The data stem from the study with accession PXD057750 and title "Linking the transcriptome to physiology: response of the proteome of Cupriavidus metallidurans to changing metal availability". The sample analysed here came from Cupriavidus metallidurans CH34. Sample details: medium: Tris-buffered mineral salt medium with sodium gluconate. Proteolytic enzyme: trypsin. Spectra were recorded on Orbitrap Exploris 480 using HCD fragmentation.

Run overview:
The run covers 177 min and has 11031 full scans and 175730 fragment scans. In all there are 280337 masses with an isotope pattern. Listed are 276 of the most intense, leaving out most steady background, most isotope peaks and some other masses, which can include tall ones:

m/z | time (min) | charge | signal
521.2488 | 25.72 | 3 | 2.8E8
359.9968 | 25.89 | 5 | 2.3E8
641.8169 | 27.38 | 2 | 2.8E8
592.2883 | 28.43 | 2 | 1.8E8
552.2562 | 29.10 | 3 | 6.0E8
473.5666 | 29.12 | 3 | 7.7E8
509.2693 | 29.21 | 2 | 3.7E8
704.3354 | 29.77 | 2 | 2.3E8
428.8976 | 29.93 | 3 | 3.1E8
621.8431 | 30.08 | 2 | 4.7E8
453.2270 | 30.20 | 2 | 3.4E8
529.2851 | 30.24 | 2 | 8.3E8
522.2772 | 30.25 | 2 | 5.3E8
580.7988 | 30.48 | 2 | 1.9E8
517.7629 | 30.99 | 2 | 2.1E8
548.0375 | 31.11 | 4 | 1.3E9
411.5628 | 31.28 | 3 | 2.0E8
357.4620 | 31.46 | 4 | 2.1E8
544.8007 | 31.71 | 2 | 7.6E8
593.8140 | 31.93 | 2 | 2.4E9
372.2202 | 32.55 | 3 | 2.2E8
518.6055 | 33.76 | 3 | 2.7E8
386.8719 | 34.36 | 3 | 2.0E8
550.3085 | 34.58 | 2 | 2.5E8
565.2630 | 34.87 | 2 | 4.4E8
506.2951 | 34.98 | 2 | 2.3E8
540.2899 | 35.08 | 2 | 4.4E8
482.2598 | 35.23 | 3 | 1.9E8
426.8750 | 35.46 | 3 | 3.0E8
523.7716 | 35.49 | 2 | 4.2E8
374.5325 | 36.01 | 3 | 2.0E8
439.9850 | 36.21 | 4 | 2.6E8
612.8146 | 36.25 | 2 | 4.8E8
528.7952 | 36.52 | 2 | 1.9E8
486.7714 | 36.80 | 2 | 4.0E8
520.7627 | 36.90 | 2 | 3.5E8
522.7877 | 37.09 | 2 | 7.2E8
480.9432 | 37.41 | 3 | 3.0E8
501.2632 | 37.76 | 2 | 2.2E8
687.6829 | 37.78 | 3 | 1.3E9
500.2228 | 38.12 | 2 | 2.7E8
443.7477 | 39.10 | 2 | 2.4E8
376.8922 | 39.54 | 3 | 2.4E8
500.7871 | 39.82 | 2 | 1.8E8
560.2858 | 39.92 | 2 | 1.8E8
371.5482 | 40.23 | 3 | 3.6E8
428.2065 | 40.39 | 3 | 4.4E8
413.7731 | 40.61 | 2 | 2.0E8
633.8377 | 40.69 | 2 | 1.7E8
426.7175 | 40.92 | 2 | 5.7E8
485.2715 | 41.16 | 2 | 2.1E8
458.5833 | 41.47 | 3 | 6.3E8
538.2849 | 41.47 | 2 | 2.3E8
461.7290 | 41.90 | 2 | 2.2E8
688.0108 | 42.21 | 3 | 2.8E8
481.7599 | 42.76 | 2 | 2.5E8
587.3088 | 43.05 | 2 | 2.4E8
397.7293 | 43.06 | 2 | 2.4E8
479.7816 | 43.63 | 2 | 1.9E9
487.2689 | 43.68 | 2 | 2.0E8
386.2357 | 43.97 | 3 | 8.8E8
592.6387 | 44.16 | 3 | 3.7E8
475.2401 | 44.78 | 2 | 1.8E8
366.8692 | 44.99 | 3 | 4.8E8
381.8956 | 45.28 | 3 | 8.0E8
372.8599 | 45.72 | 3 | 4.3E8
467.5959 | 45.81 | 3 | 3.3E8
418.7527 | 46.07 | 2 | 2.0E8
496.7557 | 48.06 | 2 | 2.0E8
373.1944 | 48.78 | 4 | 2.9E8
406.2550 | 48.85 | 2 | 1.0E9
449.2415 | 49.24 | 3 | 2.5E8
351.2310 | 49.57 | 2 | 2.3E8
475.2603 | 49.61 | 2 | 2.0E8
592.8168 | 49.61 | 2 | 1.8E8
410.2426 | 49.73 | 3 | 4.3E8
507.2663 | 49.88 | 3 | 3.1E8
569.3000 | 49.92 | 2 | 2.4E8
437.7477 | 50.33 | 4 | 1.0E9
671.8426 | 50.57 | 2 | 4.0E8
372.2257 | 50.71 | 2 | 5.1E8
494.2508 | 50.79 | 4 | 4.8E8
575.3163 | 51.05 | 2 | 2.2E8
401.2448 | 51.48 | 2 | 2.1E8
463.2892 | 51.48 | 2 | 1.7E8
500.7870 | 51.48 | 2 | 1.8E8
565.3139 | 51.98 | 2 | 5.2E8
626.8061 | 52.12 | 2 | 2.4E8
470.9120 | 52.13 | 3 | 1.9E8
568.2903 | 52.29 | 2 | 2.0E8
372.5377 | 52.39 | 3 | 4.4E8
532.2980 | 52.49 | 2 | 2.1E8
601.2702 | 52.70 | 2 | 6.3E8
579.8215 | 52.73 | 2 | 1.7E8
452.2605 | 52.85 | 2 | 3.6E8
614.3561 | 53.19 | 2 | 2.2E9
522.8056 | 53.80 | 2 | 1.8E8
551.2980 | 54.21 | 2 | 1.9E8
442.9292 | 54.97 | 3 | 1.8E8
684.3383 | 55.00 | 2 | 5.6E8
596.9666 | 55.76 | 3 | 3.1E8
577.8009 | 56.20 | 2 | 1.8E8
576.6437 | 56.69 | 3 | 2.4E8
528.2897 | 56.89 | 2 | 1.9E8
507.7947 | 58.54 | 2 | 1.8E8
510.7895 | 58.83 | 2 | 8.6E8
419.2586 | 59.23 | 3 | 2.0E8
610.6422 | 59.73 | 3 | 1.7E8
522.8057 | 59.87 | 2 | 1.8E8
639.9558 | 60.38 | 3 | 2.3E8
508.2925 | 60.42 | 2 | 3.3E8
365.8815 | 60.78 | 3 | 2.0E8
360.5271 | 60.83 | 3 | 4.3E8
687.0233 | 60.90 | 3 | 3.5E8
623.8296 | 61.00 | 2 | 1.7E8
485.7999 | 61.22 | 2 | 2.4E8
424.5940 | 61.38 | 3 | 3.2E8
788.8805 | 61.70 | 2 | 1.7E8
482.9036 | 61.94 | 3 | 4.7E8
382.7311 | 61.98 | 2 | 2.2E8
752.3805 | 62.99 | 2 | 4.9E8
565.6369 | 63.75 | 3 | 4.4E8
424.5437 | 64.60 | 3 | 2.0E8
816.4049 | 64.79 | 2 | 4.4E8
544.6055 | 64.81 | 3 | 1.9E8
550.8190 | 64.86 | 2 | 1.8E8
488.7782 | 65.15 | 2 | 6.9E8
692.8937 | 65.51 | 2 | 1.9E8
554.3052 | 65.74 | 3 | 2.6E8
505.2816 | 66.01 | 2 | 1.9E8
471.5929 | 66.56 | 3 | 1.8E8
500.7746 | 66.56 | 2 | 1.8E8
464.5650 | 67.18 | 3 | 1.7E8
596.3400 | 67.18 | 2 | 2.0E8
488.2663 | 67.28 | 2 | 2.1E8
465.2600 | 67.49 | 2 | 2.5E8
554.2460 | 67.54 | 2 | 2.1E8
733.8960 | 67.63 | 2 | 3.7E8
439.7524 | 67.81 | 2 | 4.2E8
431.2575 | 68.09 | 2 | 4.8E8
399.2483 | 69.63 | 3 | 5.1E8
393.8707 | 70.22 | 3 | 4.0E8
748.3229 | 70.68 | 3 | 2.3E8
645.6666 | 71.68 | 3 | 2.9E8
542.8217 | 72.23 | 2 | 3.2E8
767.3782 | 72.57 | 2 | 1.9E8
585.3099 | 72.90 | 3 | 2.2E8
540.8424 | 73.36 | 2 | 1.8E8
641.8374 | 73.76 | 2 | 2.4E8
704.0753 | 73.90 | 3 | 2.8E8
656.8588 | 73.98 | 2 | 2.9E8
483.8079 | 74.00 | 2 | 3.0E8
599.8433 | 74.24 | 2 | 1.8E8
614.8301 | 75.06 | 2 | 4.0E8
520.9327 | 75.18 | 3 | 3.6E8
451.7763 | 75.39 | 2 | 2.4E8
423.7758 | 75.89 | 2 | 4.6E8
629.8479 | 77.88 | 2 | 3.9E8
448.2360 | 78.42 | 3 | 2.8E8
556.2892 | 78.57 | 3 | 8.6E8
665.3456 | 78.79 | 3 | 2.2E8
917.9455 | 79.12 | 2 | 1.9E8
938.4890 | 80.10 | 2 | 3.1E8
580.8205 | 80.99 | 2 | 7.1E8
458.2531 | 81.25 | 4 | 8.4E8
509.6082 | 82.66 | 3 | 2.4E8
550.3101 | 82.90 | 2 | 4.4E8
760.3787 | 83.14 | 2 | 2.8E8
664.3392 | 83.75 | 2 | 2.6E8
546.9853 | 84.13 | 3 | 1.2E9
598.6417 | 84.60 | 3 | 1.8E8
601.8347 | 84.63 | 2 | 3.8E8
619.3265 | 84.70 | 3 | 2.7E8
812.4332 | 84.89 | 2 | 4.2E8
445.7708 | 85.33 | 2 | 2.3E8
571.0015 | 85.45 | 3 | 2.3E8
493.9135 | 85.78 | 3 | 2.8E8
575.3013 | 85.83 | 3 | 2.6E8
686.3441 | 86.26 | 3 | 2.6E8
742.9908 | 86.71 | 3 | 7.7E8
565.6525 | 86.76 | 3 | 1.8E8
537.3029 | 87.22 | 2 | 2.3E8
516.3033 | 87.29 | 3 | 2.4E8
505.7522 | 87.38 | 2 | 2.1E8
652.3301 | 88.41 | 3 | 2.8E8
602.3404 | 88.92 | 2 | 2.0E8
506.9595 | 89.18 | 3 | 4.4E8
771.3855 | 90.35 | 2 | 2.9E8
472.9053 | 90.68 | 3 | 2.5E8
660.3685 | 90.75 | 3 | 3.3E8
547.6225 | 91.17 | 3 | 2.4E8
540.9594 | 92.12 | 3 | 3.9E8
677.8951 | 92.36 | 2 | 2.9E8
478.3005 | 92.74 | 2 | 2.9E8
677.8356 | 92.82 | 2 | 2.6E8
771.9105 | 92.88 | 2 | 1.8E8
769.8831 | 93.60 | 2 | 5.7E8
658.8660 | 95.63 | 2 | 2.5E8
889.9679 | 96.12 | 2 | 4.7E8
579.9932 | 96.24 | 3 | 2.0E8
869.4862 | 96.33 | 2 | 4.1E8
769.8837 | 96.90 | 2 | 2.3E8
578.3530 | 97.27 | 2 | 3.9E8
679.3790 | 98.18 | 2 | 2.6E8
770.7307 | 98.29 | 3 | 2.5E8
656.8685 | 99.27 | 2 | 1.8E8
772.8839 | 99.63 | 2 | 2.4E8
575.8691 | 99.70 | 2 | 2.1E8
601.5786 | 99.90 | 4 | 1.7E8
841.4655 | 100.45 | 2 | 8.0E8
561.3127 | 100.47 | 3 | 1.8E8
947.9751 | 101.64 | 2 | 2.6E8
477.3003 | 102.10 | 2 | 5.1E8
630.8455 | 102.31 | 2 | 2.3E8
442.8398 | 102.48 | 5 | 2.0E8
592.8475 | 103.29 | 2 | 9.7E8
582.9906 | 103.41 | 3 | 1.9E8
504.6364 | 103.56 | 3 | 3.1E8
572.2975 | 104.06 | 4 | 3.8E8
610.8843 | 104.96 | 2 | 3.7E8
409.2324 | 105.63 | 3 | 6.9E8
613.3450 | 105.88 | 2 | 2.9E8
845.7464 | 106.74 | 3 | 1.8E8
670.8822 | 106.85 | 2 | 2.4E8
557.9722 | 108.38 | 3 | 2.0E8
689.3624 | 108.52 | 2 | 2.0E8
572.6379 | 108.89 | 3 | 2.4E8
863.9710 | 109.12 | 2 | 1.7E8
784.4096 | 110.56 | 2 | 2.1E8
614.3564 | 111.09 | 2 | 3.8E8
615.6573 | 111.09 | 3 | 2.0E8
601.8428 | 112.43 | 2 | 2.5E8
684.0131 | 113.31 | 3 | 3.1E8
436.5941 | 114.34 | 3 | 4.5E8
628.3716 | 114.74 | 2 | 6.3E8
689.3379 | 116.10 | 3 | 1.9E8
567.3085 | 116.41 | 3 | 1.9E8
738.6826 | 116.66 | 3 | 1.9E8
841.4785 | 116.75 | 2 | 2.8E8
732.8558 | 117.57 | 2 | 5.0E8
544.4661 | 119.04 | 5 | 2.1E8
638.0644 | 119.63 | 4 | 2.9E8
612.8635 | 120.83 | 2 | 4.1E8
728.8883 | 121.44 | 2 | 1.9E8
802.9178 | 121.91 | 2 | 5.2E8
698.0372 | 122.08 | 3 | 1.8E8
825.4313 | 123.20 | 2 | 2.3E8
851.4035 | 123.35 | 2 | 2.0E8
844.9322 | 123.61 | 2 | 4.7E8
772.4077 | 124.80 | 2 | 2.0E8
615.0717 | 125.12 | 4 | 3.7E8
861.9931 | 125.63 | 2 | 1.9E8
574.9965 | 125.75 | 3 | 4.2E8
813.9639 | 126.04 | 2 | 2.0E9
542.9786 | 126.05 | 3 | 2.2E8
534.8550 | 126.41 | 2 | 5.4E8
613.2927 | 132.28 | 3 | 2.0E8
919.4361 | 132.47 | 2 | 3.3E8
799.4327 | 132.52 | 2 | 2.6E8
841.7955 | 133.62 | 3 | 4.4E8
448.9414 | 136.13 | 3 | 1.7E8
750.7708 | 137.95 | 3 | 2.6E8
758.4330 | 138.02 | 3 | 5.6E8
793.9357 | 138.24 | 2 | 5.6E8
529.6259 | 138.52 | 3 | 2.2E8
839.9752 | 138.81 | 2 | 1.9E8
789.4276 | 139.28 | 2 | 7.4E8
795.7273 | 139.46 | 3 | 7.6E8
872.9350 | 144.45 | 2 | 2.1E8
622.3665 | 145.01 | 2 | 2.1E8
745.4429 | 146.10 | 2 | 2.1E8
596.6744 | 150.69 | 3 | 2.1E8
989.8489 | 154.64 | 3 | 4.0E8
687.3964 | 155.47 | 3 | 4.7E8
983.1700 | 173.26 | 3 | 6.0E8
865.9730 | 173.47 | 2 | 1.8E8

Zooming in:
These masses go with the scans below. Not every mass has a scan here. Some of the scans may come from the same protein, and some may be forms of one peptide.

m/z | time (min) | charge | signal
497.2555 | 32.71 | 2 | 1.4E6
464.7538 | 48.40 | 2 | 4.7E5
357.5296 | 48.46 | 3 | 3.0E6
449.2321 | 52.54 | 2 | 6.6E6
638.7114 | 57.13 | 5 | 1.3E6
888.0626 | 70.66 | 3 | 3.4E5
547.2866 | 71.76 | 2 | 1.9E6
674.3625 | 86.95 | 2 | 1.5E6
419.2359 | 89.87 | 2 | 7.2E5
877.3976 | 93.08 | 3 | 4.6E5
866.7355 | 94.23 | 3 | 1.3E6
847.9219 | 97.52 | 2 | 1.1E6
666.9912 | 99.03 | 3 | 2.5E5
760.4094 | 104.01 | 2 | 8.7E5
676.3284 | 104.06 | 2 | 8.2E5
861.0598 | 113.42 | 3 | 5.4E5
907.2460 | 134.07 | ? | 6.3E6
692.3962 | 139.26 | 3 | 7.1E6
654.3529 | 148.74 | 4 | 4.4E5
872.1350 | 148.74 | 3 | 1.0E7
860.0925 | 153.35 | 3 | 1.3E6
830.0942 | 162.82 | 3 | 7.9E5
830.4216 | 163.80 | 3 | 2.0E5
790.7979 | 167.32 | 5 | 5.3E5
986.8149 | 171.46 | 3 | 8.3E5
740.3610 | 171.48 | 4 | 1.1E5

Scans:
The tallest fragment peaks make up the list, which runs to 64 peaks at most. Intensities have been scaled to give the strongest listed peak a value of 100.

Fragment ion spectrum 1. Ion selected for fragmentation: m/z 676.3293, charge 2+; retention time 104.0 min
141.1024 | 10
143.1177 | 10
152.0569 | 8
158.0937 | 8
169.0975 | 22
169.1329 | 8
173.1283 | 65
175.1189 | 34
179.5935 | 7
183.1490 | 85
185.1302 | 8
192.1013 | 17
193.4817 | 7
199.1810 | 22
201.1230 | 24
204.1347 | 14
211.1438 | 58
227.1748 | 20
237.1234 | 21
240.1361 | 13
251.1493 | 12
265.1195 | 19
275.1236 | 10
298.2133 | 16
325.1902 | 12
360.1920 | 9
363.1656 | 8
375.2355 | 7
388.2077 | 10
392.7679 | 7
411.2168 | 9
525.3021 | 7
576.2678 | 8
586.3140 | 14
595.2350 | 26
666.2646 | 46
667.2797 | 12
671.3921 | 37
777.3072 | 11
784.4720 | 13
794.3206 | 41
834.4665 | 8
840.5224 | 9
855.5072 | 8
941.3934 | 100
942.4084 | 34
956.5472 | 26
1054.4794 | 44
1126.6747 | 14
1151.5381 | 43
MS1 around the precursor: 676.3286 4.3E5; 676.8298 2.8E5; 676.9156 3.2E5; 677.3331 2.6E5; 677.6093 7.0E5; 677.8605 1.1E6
Fragment annotation:
158.0937	y1-NH3+
173.1283	a2+
175.1189	y1+
183.1490	internal-LP-CO
201.1230	b2+
211.1438	internal-LP
576.2678	y9++
595.2350	y4+
666.2646	y5+
777.3072	y6-NH3+
794.3206	y6+
941.3934	y7+
1054.4794	y8+
1151.5381	y9+
Sequence: SLPLFQAMC(+57.02)ER (confidence 99%)

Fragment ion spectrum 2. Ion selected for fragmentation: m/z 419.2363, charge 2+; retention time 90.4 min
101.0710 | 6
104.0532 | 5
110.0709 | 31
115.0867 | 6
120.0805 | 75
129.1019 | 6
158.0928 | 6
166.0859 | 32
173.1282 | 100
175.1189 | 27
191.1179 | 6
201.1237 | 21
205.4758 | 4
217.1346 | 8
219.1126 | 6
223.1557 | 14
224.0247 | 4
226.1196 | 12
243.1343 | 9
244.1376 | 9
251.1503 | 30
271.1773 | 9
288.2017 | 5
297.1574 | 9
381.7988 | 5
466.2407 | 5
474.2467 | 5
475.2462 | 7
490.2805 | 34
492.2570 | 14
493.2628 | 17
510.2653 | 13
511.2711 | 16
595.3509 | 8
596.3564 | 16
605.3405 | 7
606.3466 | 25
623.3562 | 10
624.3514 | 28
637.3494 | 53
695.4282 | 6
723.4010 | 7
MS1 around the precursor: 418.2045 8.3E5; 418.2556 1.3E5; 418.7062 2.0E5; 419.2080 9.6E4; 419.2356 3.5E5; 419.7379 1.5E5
Fragment annotation:
104.0532	immonium M
120.0805	immonium F
158.0928	y1-NH3+
173.1282	a2+
175.1189	y1+
191.1179	internal-FA-CO
201.1237	b2+
219.1126	internal-FA
271.1773	y2-NH3+
288.2017	y2+
490.2805	y4+
637.3494	y5+
Sequence: SLFAMIR (confidence 55%)

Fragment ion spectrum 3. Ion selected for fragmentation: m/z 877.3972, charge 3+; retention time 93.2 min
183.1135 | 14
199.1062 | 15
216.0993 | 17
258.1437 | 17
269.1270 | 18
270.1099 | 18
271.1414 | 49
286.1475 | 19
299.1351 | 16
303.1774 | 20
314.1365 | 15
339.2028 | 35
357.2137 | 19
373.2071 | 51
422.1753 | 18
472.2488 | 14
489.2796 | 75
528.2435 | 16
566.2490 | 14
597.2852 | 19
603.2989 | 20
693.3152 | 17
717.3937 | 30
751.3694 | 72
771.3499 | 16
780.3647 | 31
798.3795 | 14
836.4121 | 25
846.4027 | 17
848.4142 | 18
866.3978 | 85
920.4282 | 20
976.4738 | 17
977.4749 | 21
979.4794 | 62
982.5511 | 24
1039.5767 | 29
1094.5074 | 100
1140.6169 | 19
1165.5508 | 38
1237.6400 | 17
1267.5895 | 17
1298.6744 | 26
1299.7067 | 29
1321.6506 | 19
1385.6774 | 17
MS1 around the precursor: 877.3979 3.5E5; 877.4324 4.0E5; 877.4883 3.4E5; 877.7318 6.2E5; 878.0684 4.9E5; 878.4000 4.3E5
Fragment annotation:
216.0993	internal-TN
286.1475	y2-NH3+
303.1774	y2+
472.2488	y4-NH3+
489.2796	y4+
597.2852	b8-H2O+
751.3694	y6+
771.3499	b10-H2O+
866.3978	y7+
979.4794	y8+
1094.5074	y9+
1165.5508	y10+
Sequence: IGMGGGAASSMATGTNTADLDFDSVQR (confidence 90%)

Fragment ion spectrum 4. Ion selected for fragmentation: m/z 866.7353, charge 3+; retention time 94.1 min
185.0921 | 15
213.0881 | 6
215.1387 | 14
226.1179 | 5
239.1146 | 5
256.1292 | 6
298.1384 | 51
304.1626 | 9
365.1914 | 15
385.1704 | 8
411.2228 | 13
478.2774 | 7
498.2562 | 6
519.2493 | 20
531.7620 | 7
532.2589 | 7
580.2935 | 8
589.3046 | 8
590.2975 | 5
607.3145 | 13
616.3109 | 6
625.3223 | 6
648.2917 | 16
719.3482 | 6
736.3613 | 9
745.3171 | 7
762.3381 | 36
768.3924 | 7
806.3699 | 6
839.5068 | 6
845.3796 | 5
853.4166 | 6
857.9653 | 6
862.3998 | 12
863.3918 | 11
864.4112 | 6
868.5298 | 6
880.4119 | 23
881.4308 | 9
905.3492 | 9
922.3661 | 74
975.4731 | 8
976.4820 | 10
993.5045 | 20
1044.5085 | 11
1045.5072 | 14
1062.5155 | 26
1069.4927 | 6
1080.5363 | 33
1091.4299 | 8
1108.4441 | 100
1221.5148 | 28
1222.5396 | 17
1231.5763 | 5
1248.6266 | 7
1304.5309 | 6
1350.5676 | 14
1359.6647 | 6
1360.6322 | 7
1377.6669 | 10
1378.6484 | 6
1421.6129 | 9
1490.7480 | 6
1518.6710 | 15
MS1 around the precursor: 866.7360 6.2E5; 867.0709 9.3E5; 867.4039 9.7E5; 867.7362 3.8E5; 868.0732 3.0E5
Fragment annotation:
185.0921	internal-SP
256.1292	internal-SPA
298.1384	internal-PAE
304.1626	y2+
365.1914	b3+
385.1704	internal-SPAE
411.2228	internal-PAEI
478.2774	b4+
519.2493	y4+
531.7620	b10-H2O++
532.2589	b10-NH3++
580.2935	b11-H2O++
589.3046	b11++
590.2975	b5-NH3+
607.3145	b5+
616.3109	b12-NH3++
648.2917	y5+
719.3482	b6-NH3+
736.3613	b6+
745.3171	y6-NH3+
762.3381	y6+
806.3699	b7-NH3+
862.3998	b8-H2O+
863.3918	b8-NH3+
880.4119	b8+
905.3492	y7-NH3+
922.3661	y7+
975.4731	b9-H2O+
976.4820	b9-NH3+
993.5045	b9+
1062.5155	b10-H2O+
1080.5363	b10+
1091.4299	y8-NH3+
1108.4441	y8+
1221.5148	y9+
1231.5763	b12-NH3+
1248.6266	b12+
1350.5676	y10+
1359.6647	b13-H2O+
1360.6322	b13-NH3+
1377.6669	b13+
1421.6129	y11+
1490.7480	b14+
1518.6710	y12+
Sequence: QVHLEESGLSPAEIWC(+57.02)NESQER (confidence 99%)

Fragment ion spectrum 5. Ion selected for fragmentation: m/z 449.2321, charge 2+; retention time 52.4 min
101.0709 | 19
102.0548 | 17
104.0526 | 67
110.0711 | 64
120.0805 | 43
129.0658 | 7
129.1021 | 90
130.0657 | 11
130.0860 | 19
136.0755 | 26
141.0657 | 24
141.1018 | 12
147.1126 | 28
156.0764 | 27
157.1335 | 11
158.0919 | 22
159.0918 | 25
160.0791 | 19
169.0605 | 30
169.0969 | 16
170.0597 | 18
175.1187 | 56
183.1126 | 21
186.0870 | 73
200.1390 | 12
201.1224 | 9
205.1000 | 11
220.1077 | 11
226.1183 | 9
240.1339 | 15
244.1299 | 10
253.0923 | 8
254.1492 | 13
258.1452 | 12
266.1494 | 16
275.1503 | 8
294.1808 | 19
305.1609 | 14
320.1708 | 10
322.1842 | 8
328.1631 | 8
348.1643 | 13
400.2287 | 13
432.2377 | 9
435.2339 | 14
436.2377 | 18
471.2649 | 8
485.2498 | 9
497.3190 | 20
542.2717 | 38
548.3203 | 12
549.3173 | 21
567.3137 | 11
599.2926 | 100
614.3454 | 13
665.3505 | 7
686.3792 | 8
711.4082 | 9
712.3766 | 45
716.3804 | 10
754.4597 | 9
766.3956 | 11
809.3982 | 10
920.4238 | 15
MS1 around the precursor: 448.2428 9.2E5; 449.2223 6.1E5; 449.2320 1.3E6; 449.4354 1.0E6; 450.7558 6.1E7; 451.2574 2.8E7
Fragment annotation:
120.0805	immonium F
136.0755	immonium Y
158.0919	a2+
169.0605	b2-NH3+
175.1187	y1+
186.0870	b2+
305.1609	y2-NH3+
322.1842	y2+
485.2498	y3+
542.2717	y4+
599.2926	y5+
712.3766	y6+
809.3982	y7-NH3+
Sequence: ANLGGYFR (confidence 99%)

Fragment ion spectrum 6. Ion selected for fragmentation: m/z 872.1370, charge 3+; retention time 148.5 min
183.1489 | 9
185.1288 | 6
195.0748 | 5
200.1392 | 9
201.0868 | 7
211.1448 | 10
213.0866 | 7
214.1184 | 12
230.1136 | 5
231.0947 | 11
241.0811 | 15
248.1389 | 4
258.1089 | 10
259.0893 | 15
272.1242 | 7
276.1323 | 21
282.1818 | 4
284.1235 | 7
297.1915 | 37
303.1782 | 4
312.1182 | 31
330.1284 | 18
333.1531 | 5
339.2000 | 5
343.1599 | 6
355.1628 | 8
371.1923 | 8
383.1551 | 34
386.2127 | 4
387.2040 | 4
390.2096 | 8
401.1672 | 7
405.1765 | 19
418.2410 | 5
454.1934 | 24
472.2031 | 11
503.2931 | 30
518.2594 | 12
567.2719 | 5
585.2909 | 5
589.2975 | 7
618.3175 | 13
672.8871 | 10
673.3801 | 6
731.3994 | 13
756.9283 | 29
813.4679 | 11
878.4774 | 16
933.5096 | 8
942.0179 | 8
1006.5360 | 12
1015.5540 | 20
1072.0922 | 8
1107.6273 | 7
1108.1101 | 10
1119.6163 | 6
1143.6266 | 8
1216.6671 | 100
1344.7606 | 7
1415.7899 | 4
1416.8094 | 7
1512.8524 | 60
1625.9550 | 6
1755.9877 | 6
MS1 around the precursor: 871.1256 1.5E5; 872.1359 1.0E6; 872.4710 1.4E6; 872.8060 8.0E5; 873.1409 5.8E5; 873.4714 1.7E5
Fragment annotation:
183.1489	internal-LP-CO
185.1288	internal-AL
200.1392	internal-AK
201.0868	internal-EA
211.1448	internal-LP
214.1184	internal-AAA
230.1136	internal-QE-CO
231.0947	a2+
241.0811	b2-H2O+
248.1389	internal-FQ-CO
258.1089	internal-QE
259.0893	b2+
272.1242	internal-EAA
276.1323	internal-FQ
282.1818	internal-LPA
297.1915	internal-PAK
303.1782	y3+
312.1182	b3-H2O+
330.1284	b3+
339.2000	internal-PLQ
343.1599	internal-EAAA
371.1923	internal-QEL
383.1551	b4-H2O+
390.2096	y4+
401.1672	b4+
405.1765	internal-FQE
454.1934	b5-H2O+
472.2031	b5+
503.2931	y5+
518.2594	internal-LFQE
567.2719	b6-H2O+
585.2909	b6+
618.3175	y6+
672.8871	y12++
731.3994	y7+
756.9283	y14++
813.4679	y15++
878.4774	y8+
933.5096	b17-H2O++
942.0179	y17++
1006.5360	y9+
1015.5540	y18++
1072.0922	y19++
1107.6273	y20++
1119.6163	y10+
1216.6671	y11+
1344.7606	y12+
1415.7899	y13+
1512.8524	y14+
1625.9550	y15+
Sequence: EEAAALFQELPAKPLQFIDISAGR (confidence 99%)

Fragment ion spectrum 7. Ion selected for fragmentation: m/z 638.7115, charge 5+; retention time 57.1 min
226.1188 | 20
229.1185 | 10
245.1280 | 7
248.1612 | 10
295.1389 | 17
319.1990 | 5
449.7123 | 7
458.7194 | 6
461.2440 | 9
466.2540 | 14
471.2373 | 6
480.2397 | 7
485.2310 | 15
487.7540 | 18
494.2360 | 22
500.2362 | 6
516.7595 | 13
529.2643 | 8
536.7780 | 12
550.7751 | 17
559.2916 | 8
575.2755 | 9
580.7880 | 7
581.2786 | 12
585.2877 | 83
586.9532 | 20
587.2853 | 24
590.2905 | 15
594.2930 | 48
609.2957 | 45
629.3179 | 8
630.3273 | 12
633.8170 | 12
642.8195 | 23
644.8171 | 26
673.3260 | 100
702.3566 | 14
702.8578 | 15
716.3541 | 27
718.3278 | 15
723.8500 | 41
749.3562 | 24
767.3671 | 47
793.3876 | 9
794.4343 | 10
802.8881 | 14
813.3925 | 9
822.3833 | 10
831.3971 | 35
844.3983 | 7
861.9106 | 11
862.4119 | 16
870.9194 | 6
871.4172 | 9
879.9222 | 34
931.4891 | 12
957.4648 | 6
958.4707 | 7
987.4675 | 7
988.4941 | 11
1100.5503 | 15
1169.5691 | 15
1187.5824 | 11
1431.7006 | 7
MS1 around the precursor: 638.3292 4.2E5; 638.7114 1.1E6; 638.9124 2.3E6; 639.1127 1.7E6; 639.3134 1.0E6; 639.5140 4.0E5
Fragment annotation:
226.1188	internal-PGA
229.1185	b2+
245.1280	internal-PF
449.7123	b8-H2O++
458.7194	b8++
461.2440	y5+
485.2310	b9-H2O++
487.7540	y9++
494.2360	b9++
529.2643	b15+++
550.7751	b10++
580.7880	y11++
585.2877	b11-H2O++
586.9532	y19+++
587.2853	y19+++ M+1
590.2905	y6+
594.2930	b11++
609.2957	y12++
633.8170	b12-H2O++
642.8195	b12++
644.8171	y13++
673.3260	y14++
716.3541	b13++
718.3278	b6+
723.8500	y15++
767.3671	y16++
793.3876	b15++
802.8881	y17++
822.3833	y18-H2O++
831.3971	y18++
844.3983	y8-NH3+
870.9194	y19-H2O++
871.4172	y19-NH3++
879.9222	y19++
957.4648	y9-NH3+
958.4707	y9-NH3+ M+1
987.4675	b9+
1100.5503	b10+
1169.5691	b11-H2O+
1187.5824	b11+
1431.7006	b13+
Sequence: VETHNHPTAISPFPGASTGAGGEIRDEGATGR (confidence 99%)

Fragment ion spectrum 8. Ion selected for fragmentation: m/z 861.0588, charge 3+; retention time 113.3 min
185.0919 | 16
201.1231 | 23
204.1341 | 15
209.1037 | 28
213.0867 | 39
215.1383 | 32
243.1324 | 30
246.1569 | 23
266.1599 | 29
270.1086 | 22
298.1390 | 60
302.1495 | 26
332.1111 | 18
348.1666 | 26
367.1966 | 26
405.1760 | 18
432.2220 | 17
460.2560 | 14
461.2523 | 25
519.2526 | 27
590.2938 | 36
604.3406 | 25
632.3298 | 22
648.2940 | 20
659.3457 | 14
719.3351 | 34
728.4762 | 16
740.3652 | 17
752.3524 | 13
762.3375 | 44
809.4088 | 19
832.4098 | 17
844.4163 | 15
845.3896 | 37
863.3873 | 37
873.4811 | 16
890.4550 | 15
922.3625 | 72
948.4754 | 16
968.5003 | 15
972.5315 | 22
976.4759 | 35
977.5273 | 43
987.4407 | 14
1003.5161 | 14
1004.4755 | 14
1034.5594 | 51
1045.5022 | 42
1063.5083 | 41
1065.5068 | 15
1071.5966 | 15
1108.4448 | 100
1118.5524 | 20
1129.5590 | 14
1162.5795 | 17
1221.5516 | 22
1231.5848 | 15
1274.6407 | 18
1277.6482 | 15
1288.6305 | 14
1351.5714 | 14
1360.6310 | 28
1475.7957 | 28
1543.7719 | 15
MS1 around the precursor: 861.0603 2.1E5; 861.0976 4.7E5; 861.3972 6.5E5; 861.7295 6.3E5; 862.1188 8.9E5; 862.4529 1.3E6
Compared with scan 4, the neutral mass is about 17.03 Da lighter. The peaks in common include that scan's y4+, y5+, y6+, y7+ and y8+. Moved by the same mass: that scan's b3+ to 348.1666, b4+ to 461.2523, b5+ to 590.2938, b6+ to 719.3351, b8+ to 863.3873.
Fragment annotation:
185.0919	internal-SP
201.1231	internal-LS
215.1383	internal-LE-CO
243.1324	internal-LE
298.1390	internal-PAE
348.1666	b3+
432.2220	y3+
461.2523	b4+
519.2526	y4+
590.2938	b5+
648.2940	y5+
719.3351	b6+
762.3375	y6+
845.3896	b8-H2O+
863.3873	b8+
922.3625	y7+
948.4754	a9+
976.4759	b9+
987.4407	y17-H2O++
1045.5022	b10-H2O+
1063.5083	b10+
1108.4448	y8+
1231.5848	b12+
1360.6310	b13+
Sequence: (-17.03)-QVHLEESGLSPAEIWC(+57.02)NESQER (confidence 99%)

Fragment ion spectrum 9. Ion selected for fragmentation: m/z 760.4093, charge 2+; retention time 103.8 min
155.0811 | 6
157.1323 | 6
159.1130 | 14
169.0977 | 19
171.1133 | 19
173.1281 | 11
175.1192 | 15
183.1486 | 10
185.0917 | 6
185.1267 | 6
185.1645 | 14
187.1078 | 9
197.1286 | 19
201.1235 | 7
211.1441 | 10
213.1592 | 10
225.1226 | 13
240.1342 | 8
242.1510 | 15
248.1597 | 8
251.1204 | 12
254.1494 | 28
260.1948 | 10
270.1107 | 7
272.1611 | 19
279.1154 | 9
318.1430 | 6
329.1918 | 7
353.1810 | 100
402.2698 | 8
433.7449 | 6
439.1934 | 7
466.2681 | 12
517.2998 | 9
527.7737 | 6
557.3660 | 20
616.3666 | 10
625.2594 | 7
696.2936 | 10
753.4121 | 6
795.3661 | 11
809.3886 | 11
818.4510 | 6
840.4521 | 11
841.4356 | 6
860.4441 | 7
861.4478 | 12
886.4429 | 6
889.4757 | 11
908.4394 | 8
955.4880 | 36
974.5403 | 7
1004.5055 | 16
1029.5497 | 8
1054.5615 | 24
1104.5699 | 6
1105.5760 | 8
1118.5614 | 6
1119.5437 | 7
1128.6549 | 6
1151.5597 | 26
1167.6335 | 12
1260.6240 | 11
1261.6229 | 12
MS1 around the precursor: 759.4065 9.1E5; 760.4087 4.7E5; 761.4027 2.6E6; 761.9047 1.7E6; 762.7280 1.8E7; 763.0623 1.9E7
Fragment annotation:
197.1286	a2+
225.1226	b2+
260.1948	y2+
353.1810	b3+
402.2698	y4+
439.1934	internal-VDSH
466.2681	b4+
517.2998	y5+
527.7737	y10++
616.3666	y6+
753.4121	y7+
840.4521	y8+
886.4429	b8-H2O+
955.4880	y9+
1054.5615	y10+
1118.5614	b10+
1167.6335	y11+
1260.6240	b12+
1261.6229	b12+ M+1
Sequence: (-17.03)-QLQLVDSHVDAALK (confidence 99%)

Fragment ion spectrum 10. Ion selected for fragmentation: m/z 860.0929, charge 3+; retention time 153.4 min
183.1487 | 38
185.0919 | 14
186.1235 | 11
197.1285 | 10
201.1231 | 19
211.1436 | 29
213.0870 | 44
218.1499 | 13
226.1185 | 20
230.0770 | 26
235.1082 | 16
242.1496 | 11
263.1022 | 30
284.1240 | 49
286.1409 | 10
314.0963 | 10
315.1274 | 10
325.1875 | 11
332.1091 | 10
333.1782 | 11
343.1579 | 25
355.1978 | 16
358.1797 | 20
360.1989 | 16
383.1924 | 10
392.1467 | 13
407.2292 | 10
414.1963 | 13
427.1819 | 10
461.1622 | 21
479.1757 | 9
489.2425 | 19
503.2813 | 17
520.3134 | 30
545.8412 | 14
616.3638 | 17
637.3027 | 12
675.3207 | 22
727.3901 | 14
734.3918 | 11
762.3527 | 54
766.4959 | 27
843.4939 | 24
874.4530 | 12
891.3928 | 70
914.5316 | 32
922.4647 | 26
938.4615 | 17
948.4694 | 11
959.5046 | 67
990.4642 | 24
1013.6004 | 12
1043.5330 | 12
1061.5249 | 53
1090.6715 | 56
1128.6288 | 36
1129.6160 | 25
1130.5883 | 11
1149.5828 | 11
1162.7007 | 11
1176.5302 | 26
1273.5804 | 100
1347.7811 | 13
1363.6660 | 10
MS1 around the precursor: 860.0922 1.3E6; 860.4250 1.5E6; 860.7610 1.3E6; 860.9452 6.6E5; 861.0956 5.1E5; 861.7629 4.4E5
Fragment annotation:
242.1496	b3+
284.1240	internal-PDA
286.1409	internal-DAV
315.1274	internal-ENA
325.1875	b4-H2O+
360.1989	y3+
383.1924	internal-PDAV
489.2425	y4+
675.3207	y5+
762.3527	y6+
891.3928	y7+
948.4694	b10+
990.4642	y8+
1176.5302	y10+
1273.5804	y11+
Sequence: AGLTGFTVSNLMLPDAVESWENAR (confidence 90%)

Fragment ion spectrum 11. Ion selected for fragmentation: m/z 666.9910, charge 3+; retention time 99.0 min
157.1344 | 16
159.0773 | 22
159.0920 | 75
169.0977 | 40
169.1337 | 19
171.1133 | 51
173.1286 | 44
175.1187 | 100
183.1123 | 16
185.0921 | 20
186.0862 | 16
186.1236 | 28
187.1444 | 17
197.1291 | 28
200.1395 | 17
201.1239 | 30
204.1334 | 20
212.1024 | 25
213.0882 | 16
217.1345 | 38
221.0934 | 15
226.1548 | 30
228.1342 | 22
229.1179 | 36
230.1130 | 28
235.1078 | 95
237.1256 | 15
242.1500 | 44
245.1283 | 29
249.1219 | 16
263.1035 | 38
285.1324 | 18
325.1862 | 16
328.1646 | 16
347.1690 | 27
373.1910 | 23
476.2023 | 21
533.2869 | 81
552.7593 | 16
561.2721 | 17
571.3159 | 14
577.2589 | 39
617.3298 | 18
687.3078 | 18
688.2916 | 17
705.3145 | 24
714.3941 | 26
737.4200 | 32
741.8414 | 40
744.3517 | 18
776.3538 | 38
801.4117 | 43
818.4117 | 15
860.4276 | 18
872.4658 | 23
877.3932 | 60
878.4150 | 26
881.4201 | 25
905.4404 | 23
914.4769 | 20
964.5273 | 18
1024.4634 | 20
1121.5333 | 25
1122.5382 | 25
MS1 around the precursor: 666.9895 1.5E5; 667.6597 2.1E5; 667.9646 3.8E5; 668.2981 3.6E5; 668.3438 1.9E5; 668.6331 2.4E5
Fragment annotation:
171.1133	b2+
175.1187	y1+
242.1500	b3+
347.1690	y3+
373.1910	b4+
476.2023	y4+
552.7593	y10-NH3++
561.2721	y10++
577.2589	y5+
687.3078	y6-H2O+
688.2916	y6-NH3+
705.3145	y6+
776.3538	y7+
860.4276	b9-H2O+
877.3932	y8+
1024.4634	y9+
1121.5333	y10+
1122.5382	y10+ M+1
Sequence: IGAMLTYGAPFTAQTEGDR (confidence 99%)

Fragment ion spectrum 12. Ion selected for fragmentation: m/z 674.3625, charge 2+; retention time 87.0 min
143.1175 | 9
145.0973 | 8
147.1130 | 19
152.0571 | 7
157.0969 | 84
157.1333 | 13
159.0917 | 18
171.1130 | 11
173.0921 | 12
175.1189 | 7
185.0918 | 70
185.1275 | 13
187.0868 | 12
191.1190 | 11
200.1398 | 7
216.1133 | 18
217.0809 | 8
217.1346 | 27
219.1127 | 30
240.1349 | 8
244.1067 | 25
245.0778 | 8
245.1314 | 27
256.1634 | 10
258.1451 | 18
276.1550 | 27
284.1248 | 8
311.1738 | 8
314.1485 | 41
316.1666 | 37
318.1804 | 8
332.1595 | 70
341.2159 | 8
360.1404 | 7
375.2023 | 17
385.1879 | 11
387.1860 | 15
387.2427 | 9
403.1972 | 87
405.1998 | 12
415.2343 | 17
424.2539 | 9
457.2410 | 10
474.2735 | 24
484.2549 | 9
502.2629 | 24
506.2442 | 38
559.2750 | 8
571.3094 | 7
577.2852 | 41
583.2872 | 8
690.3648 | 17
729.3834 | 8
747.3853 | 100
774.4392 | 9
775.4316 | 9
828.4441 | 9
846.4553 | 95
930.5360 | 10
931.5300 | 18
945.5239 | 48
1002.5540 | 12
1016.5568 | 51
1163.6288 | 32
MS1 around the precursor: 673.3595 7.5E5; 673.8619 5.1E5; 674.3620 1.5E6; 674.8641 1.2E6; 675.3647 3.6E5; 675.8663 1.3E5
Fragment annotation:
143.1175	internal-AV-CO
145.0973	internal-AT-CO
147.1130	y1+
157.0969	a2+
157.1333	internal-IA-CO
171.1130	internal-AV
173.0921	internal-AT
185.0918	b2+
185.1275	internal-IA
191.1190	internal-FA-CO
219.1127	internal-FA
256.1634	internal-VVG
258.1451	y2-H2O+
276.1550	y2+
314.1485	b3-H2O+
316.1666	internal-PFA
318.1804	internal-FAV
332.1595	b3+
341.2159	internal-VGIA
360.1404	internal-TEE
375.2023	a4+
385.1879	b4-H2O+
387.1860	y3-H2O+
403.1972	b4+
405.1998	y3+
415.2343	internal-PFAV
474.2735	a5+
484.2549	b5-H2O+
502.2629	b5+
506.2442	y4+
559.2750	y5-H2O+
577.2852	y5+
690.3648	y6+
729.3834	y7-H2O+
747.3853	y7+
828.4441	y8-H2O+
846.4553	y8+
945.5239	y9+
1016.5568	y10+
1163.6288	y11+
Sequence: SPFAVVGIATEEK (confidence 99%)

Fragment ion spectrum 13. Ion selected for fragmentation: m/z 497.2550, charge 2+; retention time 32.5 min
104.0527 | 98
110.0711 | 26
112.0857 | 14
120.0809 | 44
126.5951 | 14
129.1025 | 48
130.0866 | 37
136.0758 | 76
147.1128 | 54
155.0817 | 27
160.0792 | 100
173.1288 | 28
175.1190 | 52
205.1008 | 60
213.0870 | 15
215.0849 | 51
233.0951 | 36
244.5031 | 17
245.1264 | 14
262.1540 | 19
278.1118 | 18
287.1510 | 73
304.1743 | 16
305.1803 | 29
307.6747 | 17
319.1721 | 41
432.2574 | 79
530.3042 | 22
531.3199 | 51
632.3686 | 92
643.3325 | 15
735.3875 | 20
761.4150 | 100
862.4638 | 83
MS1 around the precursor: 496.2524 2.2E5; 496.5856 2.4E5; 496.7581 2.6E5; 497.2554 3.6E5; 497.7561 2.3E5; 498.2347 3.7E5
Fragment annotation:
104.0527	immonium M
112.0857	immonium R-NH3
175.1190	y1+
205.1008	a2+
215.0849	b2-H2O+
233.0951	b2+
245.1264	y2-NH3+
262.1540	y2+
319.1721	y3+
432.2574	y4+
531.3199	y5+
632.3686	y6+
761.4150	y7+
862.4638	y8+
Sequence: MTETVIGSR (confidence 99%)

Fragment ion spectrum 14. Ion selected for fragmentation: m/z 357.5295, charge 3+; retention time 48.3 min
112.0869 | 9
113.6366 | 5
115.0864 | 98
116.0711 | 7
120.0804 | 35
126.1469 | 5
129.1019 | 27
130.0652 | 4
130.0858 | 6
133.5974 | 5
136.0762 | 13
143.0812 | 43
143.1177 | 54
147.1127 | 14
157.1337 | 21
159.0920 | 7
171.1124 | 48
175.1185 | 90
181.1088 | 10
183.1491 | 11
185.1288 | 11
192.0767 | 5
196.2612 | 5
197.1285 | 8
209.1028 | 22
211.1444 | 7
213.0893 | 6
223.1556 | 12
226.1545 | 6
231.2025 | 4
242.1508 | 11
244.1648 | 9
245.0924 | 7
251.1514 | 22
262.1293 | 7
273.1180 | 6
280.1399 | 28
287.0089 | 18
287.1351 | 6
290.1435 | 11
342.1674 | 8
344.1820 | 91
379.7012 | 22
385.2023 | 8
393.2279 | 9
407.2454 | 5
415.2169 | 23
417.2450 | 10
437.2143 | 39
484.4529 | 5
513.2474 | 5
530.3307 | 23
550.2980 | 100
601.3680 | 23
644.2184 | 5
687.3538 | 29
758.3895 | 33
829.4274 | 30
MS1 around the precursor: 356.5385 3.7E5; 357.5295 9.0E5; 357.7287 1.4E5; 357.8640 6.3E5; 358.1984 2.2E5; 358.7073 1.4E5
Fragment annotation:
112.0869	immonium R-NH3
115.0864	a2+
120.0804	immonium F
143.0812	b2+
143.1177	internal-AV-CO
171.1124	internal-AV
175.1185	y1+
181.1088	internal-AH-CO
209.1028	internal-AH
223.1556	internal-HL-CO
242.1508	b3+
251.1514	internal-HL
273.1180	y2-NH3+
280.1399	internal-AAH
290.1435	y2+
344.1820	y5++
379.7012	y6++
415.2169	y7++
437.2143	y3+
513.2474	internal-HLFD
550.2980	y4+
687.3538	y5+
758.3895	y6+
829.4274	y7+
Sequence: AAVAAHLFDR (confidence 99%)

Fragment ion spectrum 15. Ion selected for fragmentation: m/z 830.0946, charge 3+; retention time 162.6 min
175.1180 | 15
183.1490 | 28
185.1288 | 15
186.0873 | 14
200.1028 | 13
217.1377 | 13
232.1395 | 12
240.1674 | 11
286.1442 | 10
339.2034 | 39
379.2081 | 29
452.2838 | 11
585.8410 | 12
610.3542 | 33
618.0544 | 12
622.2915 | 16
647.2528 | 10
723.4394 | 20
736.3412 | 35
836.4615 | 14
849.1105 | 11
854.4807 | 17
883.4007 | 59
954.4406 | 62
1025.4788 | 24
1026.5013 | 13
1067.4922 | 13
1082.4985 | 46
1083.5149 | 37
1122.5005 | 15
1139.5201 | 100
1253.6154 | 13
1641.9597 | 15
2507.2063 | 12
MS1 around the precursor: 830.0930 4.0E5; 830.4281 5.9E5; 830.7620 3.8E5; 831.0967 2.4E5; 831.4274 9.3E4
Fragment annotation:
175.1180	y1+
185.1288	b2+
186.0873	internal-GGA
200.1028	internal-GAA
232.1395	y2+
339.2034	internal-PLQ
379.2081	y3+
452.2838	internal-PLQI
610.3542	b6+
622.2915	y5+
723.4394	b7+
736.3412	y6+
836.4615	b8-H2O+
854.4807	b8+
883.4007	y7+
954.4406	y8+
1025.4788	y9+
1082.4985	y10+
1122.5005	y11-NH3+
1139.5201	y11+
Sequence: IASPLQIMIDGPLGGAAFNNEFGR (confidence 99%)

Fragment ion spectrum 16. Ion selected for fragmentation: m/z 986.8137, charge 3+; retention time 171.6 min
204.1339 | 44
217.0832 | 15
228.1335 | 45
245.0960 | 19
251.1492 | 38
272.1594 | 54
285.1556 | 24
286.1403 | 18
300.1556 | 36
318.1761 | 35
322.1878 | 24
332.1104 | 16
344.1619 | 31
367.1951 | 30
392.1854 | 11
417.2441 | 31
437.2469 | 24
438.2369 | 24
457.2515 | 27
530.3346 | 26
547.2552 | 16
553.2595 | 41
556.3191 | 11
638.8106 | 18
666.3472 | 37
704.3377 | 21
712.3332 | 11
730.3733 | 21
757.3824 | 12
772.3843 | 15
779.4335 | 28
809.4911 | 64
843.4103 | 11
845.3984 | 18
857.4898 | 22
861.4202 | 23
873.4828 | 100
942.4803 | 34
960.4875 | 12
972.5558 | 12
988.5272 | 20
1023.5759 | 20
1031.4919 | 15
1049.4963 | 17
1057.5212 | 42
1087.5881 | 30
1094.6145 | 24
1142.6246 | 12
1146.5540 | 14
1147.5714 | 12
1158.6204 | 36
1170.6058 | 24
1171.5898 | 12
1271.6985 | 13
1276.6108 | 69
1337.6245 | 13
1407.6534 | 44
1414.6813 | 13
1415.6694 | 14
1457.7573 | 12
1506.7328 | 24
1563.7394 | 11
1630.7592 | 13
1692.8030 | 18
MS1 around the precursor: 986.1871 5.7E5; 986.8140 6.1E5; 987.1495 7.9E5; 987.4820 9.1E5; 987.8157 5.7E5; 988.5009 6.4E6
Fragment annotation:
204.1339	y2+
272.1594	b3+
286.1403	internal-VDA
300.1556	internal-LDA
332.1104	internal-SED
367.1951	y3+
392.1854	internal-IDY
438.2369	y4+
553.2595	y5+
666.3472	y6+
772.3843	b8+
779.4335	y7+
843.4103	b9+
942.4803	y8+
1031.4919	b11+
1049.4963	y19-H2O++
1057.5212	y9+
1170.6058	y10+
1414.6813	y12+
1630.7592	y14+
Sequence: SALVDANTAMGLALSEDEIDYLLDAYGK (confidence 99%)

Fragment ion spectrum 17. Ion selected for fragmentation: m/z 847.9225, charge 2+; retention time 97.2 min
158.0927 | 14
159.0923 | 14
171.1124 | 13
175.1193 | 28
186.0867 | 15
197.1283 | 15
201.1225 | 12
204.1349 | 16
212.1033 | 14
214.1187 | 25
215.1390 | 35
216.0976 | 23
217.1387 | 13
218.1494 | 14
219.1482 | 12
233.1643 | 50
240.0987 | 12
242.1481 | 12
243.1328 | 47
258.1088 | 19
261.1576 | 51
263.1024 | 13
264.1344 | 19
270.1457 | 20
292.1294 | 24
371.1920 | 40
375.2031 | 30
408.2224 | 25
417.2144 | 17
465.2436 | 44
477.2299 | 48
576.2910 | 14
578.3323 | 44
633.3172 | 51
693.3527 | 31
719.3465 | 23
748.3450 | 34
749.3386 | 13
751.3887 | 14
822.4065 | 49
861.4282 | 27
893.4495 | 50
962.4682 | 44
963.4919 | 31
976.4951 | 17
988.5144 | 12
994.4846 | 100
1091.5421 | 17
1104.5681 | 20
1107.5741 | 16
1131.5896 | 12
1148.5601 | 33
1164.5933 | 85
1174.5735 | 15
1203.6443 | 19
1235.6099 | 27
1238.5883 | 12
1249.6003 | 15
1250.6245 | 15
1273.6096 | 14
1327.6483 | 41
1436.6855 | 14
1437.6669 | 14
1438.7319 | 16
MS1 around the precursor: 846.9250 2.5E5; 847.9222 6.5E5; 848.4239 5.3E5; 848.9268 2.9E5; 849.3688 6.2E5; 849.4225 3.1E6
Fragment annotation:
159.0923	immonium W
233.1643	a2+
261.1576	b2+
375.2031	b3+
477.2299	y4+
576.2910	y5+
633.3172	y6+
748.3450	y7+
861.4282	y8+
962.4682	y9+
1148.5601	y10+
1249.6003	y11+
Sequence: IFNATWTIDGVSQDK (confidence 99%)

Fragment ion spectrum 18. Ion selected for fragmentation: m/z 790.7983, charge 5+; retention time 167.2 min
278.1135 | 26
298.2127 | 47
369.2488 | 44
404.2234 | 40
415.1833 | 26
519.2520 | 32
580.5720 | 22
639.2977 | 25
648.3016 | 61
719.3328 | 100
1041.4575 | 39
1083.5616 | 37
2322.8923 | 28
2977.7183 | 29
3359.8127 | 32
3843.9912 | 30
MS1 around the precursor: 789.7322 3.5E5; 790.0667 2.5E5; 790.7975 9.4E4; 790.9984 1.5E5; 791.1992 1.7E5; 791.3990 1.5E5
Fragment annotation:
298.2127	b3+
369.2488	b4+
404.2234	y3+
415.1833	internal-IDAD
519.2520	y4+
648.3016	y5+
719.3328	y6+
Sequence: LLAALQQIDADIESVHGQFVHFVDSDTPLAAEDQTR (confidence 60%)

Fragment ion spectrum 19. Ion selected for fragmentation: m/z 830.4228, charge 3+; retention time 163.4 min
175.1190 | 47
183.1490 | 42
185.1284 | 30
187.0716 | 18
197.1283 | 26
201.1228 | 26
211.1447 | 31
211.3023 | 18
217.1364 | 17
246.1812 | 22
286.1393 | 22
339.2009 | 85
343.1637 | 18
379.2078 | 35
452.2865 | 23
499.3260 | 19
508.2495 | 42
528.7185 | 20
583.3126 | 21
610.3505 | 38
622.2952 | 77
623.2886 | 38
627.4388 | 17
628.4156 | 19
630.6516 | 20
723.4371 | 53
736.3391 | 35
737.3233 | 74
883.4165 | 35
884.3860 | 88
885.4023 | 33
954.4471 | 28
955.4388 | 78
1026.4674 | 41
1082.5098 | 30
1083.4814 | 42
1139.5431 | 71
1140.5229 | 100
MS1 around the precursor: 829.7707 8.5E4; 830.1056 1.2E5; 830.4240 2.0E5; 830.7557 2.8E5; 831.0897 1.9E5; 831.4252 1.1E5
Compared with scan 15, this peptide measures about 0.98 Da heavier. Shared peaks include scan 15's b2+, b6+, b7+, y1+, y3+ and y5+. Shifted by that mass: that scan's y6+ to 737.3233, y7+ to 884.3860, y8+ to 955.4388, y9+ to 1026.4674, y10+ to 1083.4814.
Fragment annotation:
175.1190	y1+
183.1490	internal-PL-CO
185.1284	b2+
211.1447	internal-PL
286.1393	internal-IDG
339.2009	internal-PLQ
379.2078	y3+
452.2865	internal-PLQI
508.2495	y4+
610.3505	b6+
622.2952	y5+
723.4371	b7+
737.3233	y6+
884.3860	y7+
955.4388	y8+
1026.4674	y9+
1083.4814	y10+
1140.5229	y11+
Sequence: IASPLQIMIDGPLGGAAFN(+0.98)NEFGR (confidence 65%); alternatively IASPLQIMIDGPLGGAAFNN(+0.98)EFGR (confidence 30%)

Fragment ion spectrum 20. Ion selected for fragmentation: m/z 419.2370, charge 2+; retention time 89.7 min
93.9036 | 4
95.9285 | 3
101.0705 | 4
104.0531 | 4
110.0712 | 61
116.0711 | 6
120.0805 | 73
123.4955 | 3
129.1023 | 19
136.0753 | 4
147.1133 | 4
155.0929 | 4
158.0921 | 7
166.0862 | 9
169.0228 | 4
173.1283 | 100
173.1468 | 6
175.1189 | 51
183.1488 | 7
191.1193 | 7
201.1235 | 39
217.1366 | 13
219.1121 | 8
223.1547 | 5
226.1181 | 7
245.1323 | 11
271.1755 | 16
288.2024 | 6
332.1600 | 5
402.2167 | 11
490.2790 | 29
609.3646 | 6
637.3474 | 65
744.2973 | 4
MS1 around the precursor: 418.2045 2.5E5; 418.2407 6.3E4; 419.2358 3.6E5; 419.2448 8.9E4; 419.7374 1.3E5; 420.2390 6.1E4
Fragment annotation:
104.0531	immonium M
120.0805	immonium F
158.0921	y1-NH3+
173.1283	a2+
175.1189	y1+
191.1193	internal-FA-CO
201.1235	b2+
217.1366	internal-MI-CO
219.1121	internal-FA
245.1323	internal-MI
271.1755	y2-NH3+
288.2024	y2+
402.2167	y3-NH3+
490.2790	y4+
637.3474	y5+
Sequence: SLFAMIR (confidence 75%)

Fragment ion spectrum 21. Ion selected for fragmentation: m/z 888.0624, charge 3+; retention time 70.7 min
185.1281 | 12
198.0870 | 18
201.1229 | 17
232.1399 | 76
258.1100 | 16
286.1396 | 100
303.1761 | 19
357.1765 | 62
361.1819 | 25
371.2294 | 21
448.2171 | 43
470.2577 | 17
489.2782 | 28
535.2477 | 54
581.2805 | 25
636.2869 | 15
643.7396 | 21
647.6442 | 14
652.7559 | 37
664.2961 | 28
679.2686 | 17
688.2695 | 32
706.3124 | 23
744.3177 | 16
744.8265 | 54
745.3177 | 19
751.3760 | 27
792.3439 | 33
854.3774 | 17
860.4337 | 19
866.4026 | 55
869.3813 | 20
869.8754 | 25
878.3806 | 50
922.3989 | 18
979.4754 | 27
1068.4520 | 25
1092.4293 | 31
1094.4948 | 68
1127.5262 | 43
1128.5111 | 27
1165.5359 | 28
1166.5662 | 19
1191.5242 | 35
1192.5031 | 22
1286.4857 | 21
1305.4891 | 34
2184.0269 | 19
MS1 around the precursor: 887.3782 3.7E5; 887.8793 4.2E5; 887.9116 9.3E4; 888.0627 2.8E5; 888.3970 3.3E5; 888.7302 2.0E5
Relative to scan 3, this peptide measures about 32.00 Da heavier. The peaks in common include that scan's y2+, y4+, y6+, y7+, y8+, y9+ and y10+.
Fragment annotation:
303.1761	y2+
489.2782	y4+
751.3760	y6+
866.4026	y7+
979.4754	y8+
1094.4948	y9+
1165.5359	y10+
Sequence: IGM(+15.99)GGGAASSM(+15.99)ATGTNTADLDFDSVQR (confidence 90%)

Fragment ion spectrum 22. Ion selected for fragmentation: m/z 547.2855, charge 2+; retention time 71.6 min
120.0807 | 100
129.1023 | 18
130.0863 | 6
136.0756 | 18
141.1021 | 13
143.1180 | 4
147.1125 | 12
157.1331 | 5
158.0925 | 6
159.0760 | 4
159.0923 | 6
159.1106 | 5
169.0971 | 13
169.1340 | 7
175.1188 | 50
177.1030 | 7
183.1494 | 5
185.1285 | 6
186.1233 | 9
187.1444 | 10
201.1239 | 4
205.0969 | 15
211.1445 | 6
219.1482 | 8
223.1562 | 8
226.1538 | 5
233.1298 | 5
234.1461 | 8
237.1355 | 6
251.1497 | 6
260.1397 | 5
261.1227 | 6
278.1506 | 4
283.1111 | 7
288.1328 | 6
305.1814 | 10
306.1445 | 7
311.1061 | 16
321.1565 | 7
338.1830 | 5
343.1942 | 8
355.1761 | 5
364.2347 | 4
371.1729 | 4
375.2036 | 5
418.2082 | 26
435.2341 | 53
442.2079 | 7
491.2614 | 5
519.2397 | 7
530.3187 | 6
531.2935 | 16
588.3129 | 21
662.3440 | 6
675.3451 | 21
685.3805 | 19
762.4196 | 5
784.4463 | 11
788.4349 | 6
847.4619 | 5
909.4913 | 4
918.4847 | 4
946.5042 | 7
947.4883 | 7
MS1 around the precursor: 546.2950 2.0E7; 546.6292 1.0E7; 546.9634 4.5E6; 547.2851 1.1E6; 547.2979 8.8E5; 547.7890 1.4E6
Fragment annotation:
120.0807	immonium F
129.1023	y1-H2O+
130.0863	y1-NH3+
147.1125	y1+
159.0923	immonium W
177.1030	a2+
205.0969	b2+
234.1461	y2+
278.1506	a3+
288.1328	b3-H2O+
305.1814	y3+
306.1445	b3+
355.1761	internal-PWA
371.1729	internal-SPW
442.2079	internal-SPWA
491.2614	y4+
588.3129	y5+
675.3451	y6+
788.4349	y7+
946.5042	y9+
Sequence: FGTISPWASK (confidence 99%)

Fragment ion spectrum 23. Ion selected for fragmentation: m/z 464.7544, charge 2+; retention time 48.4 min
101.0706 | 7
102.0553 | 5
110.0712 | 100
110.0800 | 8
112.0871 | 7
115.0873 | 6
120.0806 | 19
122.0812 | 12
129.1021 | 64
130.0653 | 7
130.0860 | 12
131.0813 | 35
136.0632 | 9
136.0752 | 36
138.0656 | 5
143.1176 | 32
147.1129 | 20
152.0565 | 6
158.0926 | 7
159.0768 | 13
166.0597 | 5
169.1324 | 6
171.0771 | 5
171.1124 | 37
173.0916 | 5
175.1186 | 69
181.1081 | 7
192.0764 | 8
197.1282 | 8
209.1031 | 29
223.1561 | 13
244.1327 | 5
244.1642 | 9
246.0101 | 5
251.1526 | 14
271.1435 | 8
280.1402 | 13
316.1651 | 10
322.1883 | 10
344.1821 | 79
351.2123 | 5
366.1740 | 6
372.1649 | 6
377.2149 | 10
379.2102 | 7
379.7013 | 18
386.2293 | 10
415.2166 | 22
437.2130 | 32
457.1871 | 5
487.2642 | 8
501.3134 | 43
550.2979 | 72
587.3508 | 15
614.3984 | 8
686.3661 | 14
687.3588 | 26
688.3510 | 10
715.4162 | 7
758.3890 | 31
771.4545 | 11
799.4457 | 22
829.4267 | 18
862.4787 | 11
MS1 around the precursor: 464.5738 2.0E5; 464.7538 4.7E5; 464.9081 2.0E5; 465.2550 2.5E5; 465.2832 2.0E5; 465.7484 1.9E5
Compared with scan 14, this peptide measures about 142.07 Da lighter. The peaks in common include scan 14's y3+, y4+, y5+, y5++, y6+, y6++, y7+ and y7++.
Fragment annotation:
110.0712	immonium H
112.0871	immonium R-NH3
120.0806	immonium F
143.1176	a2+
158.0926	y1-NH3+
171.1124	b2+
175.1186	y1+
181.1081	internal-AH-CO
209.1031	internal-AH
280.1402	internal-AAH
322.1883	internal-AHL
344.1821	y5++
351.2123	a4+
379.2102	b4+
379.7013	y6++
415.2166	y7++
437.2130	y3+
550.2979	y4+
687.3588	y5+
758.3890	y6+
829.4267	y7+
Sequence: VAAHLFDR (confidence 99%)

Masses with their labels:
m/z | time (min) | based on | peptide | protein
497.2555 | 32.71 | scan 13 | MTETVIGSR | purL
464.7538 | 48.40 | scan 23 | VAAHLFDR | purL
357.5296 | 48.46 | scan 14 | AAVAAHLFDR | purL
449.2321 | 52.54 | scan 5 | ANLGGYFR | purL
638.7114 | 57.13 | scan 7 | VETHNHPTAISPFPGASTGAGGEIRDEGATGR | purL
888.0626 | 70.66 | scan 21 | IGM(+15.99)GGGAASSM(+15.99)ATGTNTADLDFDSVQR | purL
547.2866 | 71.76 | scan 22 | FGTISPWASK | purL
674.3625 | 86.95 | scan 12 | SPFAVVGIATEEK | purL
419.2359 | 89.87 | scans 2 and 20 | SLFAMIR (uncertain) | purL, if the peptide is right
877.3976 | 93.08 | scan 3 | IGMGGGAASSMATGTNTADLDFDSVQR | purL
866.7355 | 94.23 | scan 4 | QVHLEESGLSPAEIWC(+57.02)NESQER | purL
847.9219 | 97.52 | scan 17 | IFNATWTIDGVSQDK | purL
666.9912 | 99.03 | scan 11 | IGAMLTYGAPFTAQTEGDR | purL
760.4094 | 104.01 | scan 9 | (-17.03)-QLQLVDSHVDAALK | purL
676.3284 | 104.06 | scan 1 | SLPLFQAMC(+57.02)ER | purL
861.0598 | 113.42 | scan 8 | (-17.03)-QVHLEESGLSPAEIWC(+57.02)NESQER | purL
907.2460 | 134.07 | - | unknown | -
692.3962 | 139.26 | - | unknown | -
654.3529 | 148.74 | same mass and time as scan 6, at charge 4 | EEAAALFQELPAKPLQFIDISAGR | purL
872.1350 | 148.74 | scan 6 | EEAAALFQELPAKPLQFIDISAGR | purL
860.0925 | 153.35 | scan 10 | AGLTGFTVSNLMLPDAVESWENAR | purL
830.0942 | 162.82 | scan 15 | IASPLQIMIDGPLGGAAFNNEFGR | purL
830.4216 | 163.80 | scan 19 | IASPLQIMIDGPLGGAAFN(+0.98)NEFGR (site uncertain) | purL
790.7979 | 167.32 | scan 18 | LLAALQQIDADIESVHGQFVHFVDSDTPLAAEDQTR (uncertain) | purL, if the peptide is right
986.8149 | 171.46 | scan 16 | SALVDANTAMGLALSEDEIDYLLDAYGK | purL
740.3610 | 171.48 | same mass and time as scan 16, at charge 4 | SALVDANTAMGLALSEDEIDYLLDAYGK | purL

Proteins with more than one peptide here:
- Scans 1, 3, 4, 5, 6, 7, 8, 9, 10, 11, 12, 13, 14, 15, 16, 17, 19, 21, 22 and 23: 17 peptides of Phosphoribosylformylglycinamidine synthase (purL, Q1LM77). These scans cover residues 57-75, 82-91, 134-204, 229-243, 301-332, 338-361, 385-416, 468-494, 551-572, 581-591 and 594-620 of its 1348 residues. Scans 2, 18 and 20 may belong here too.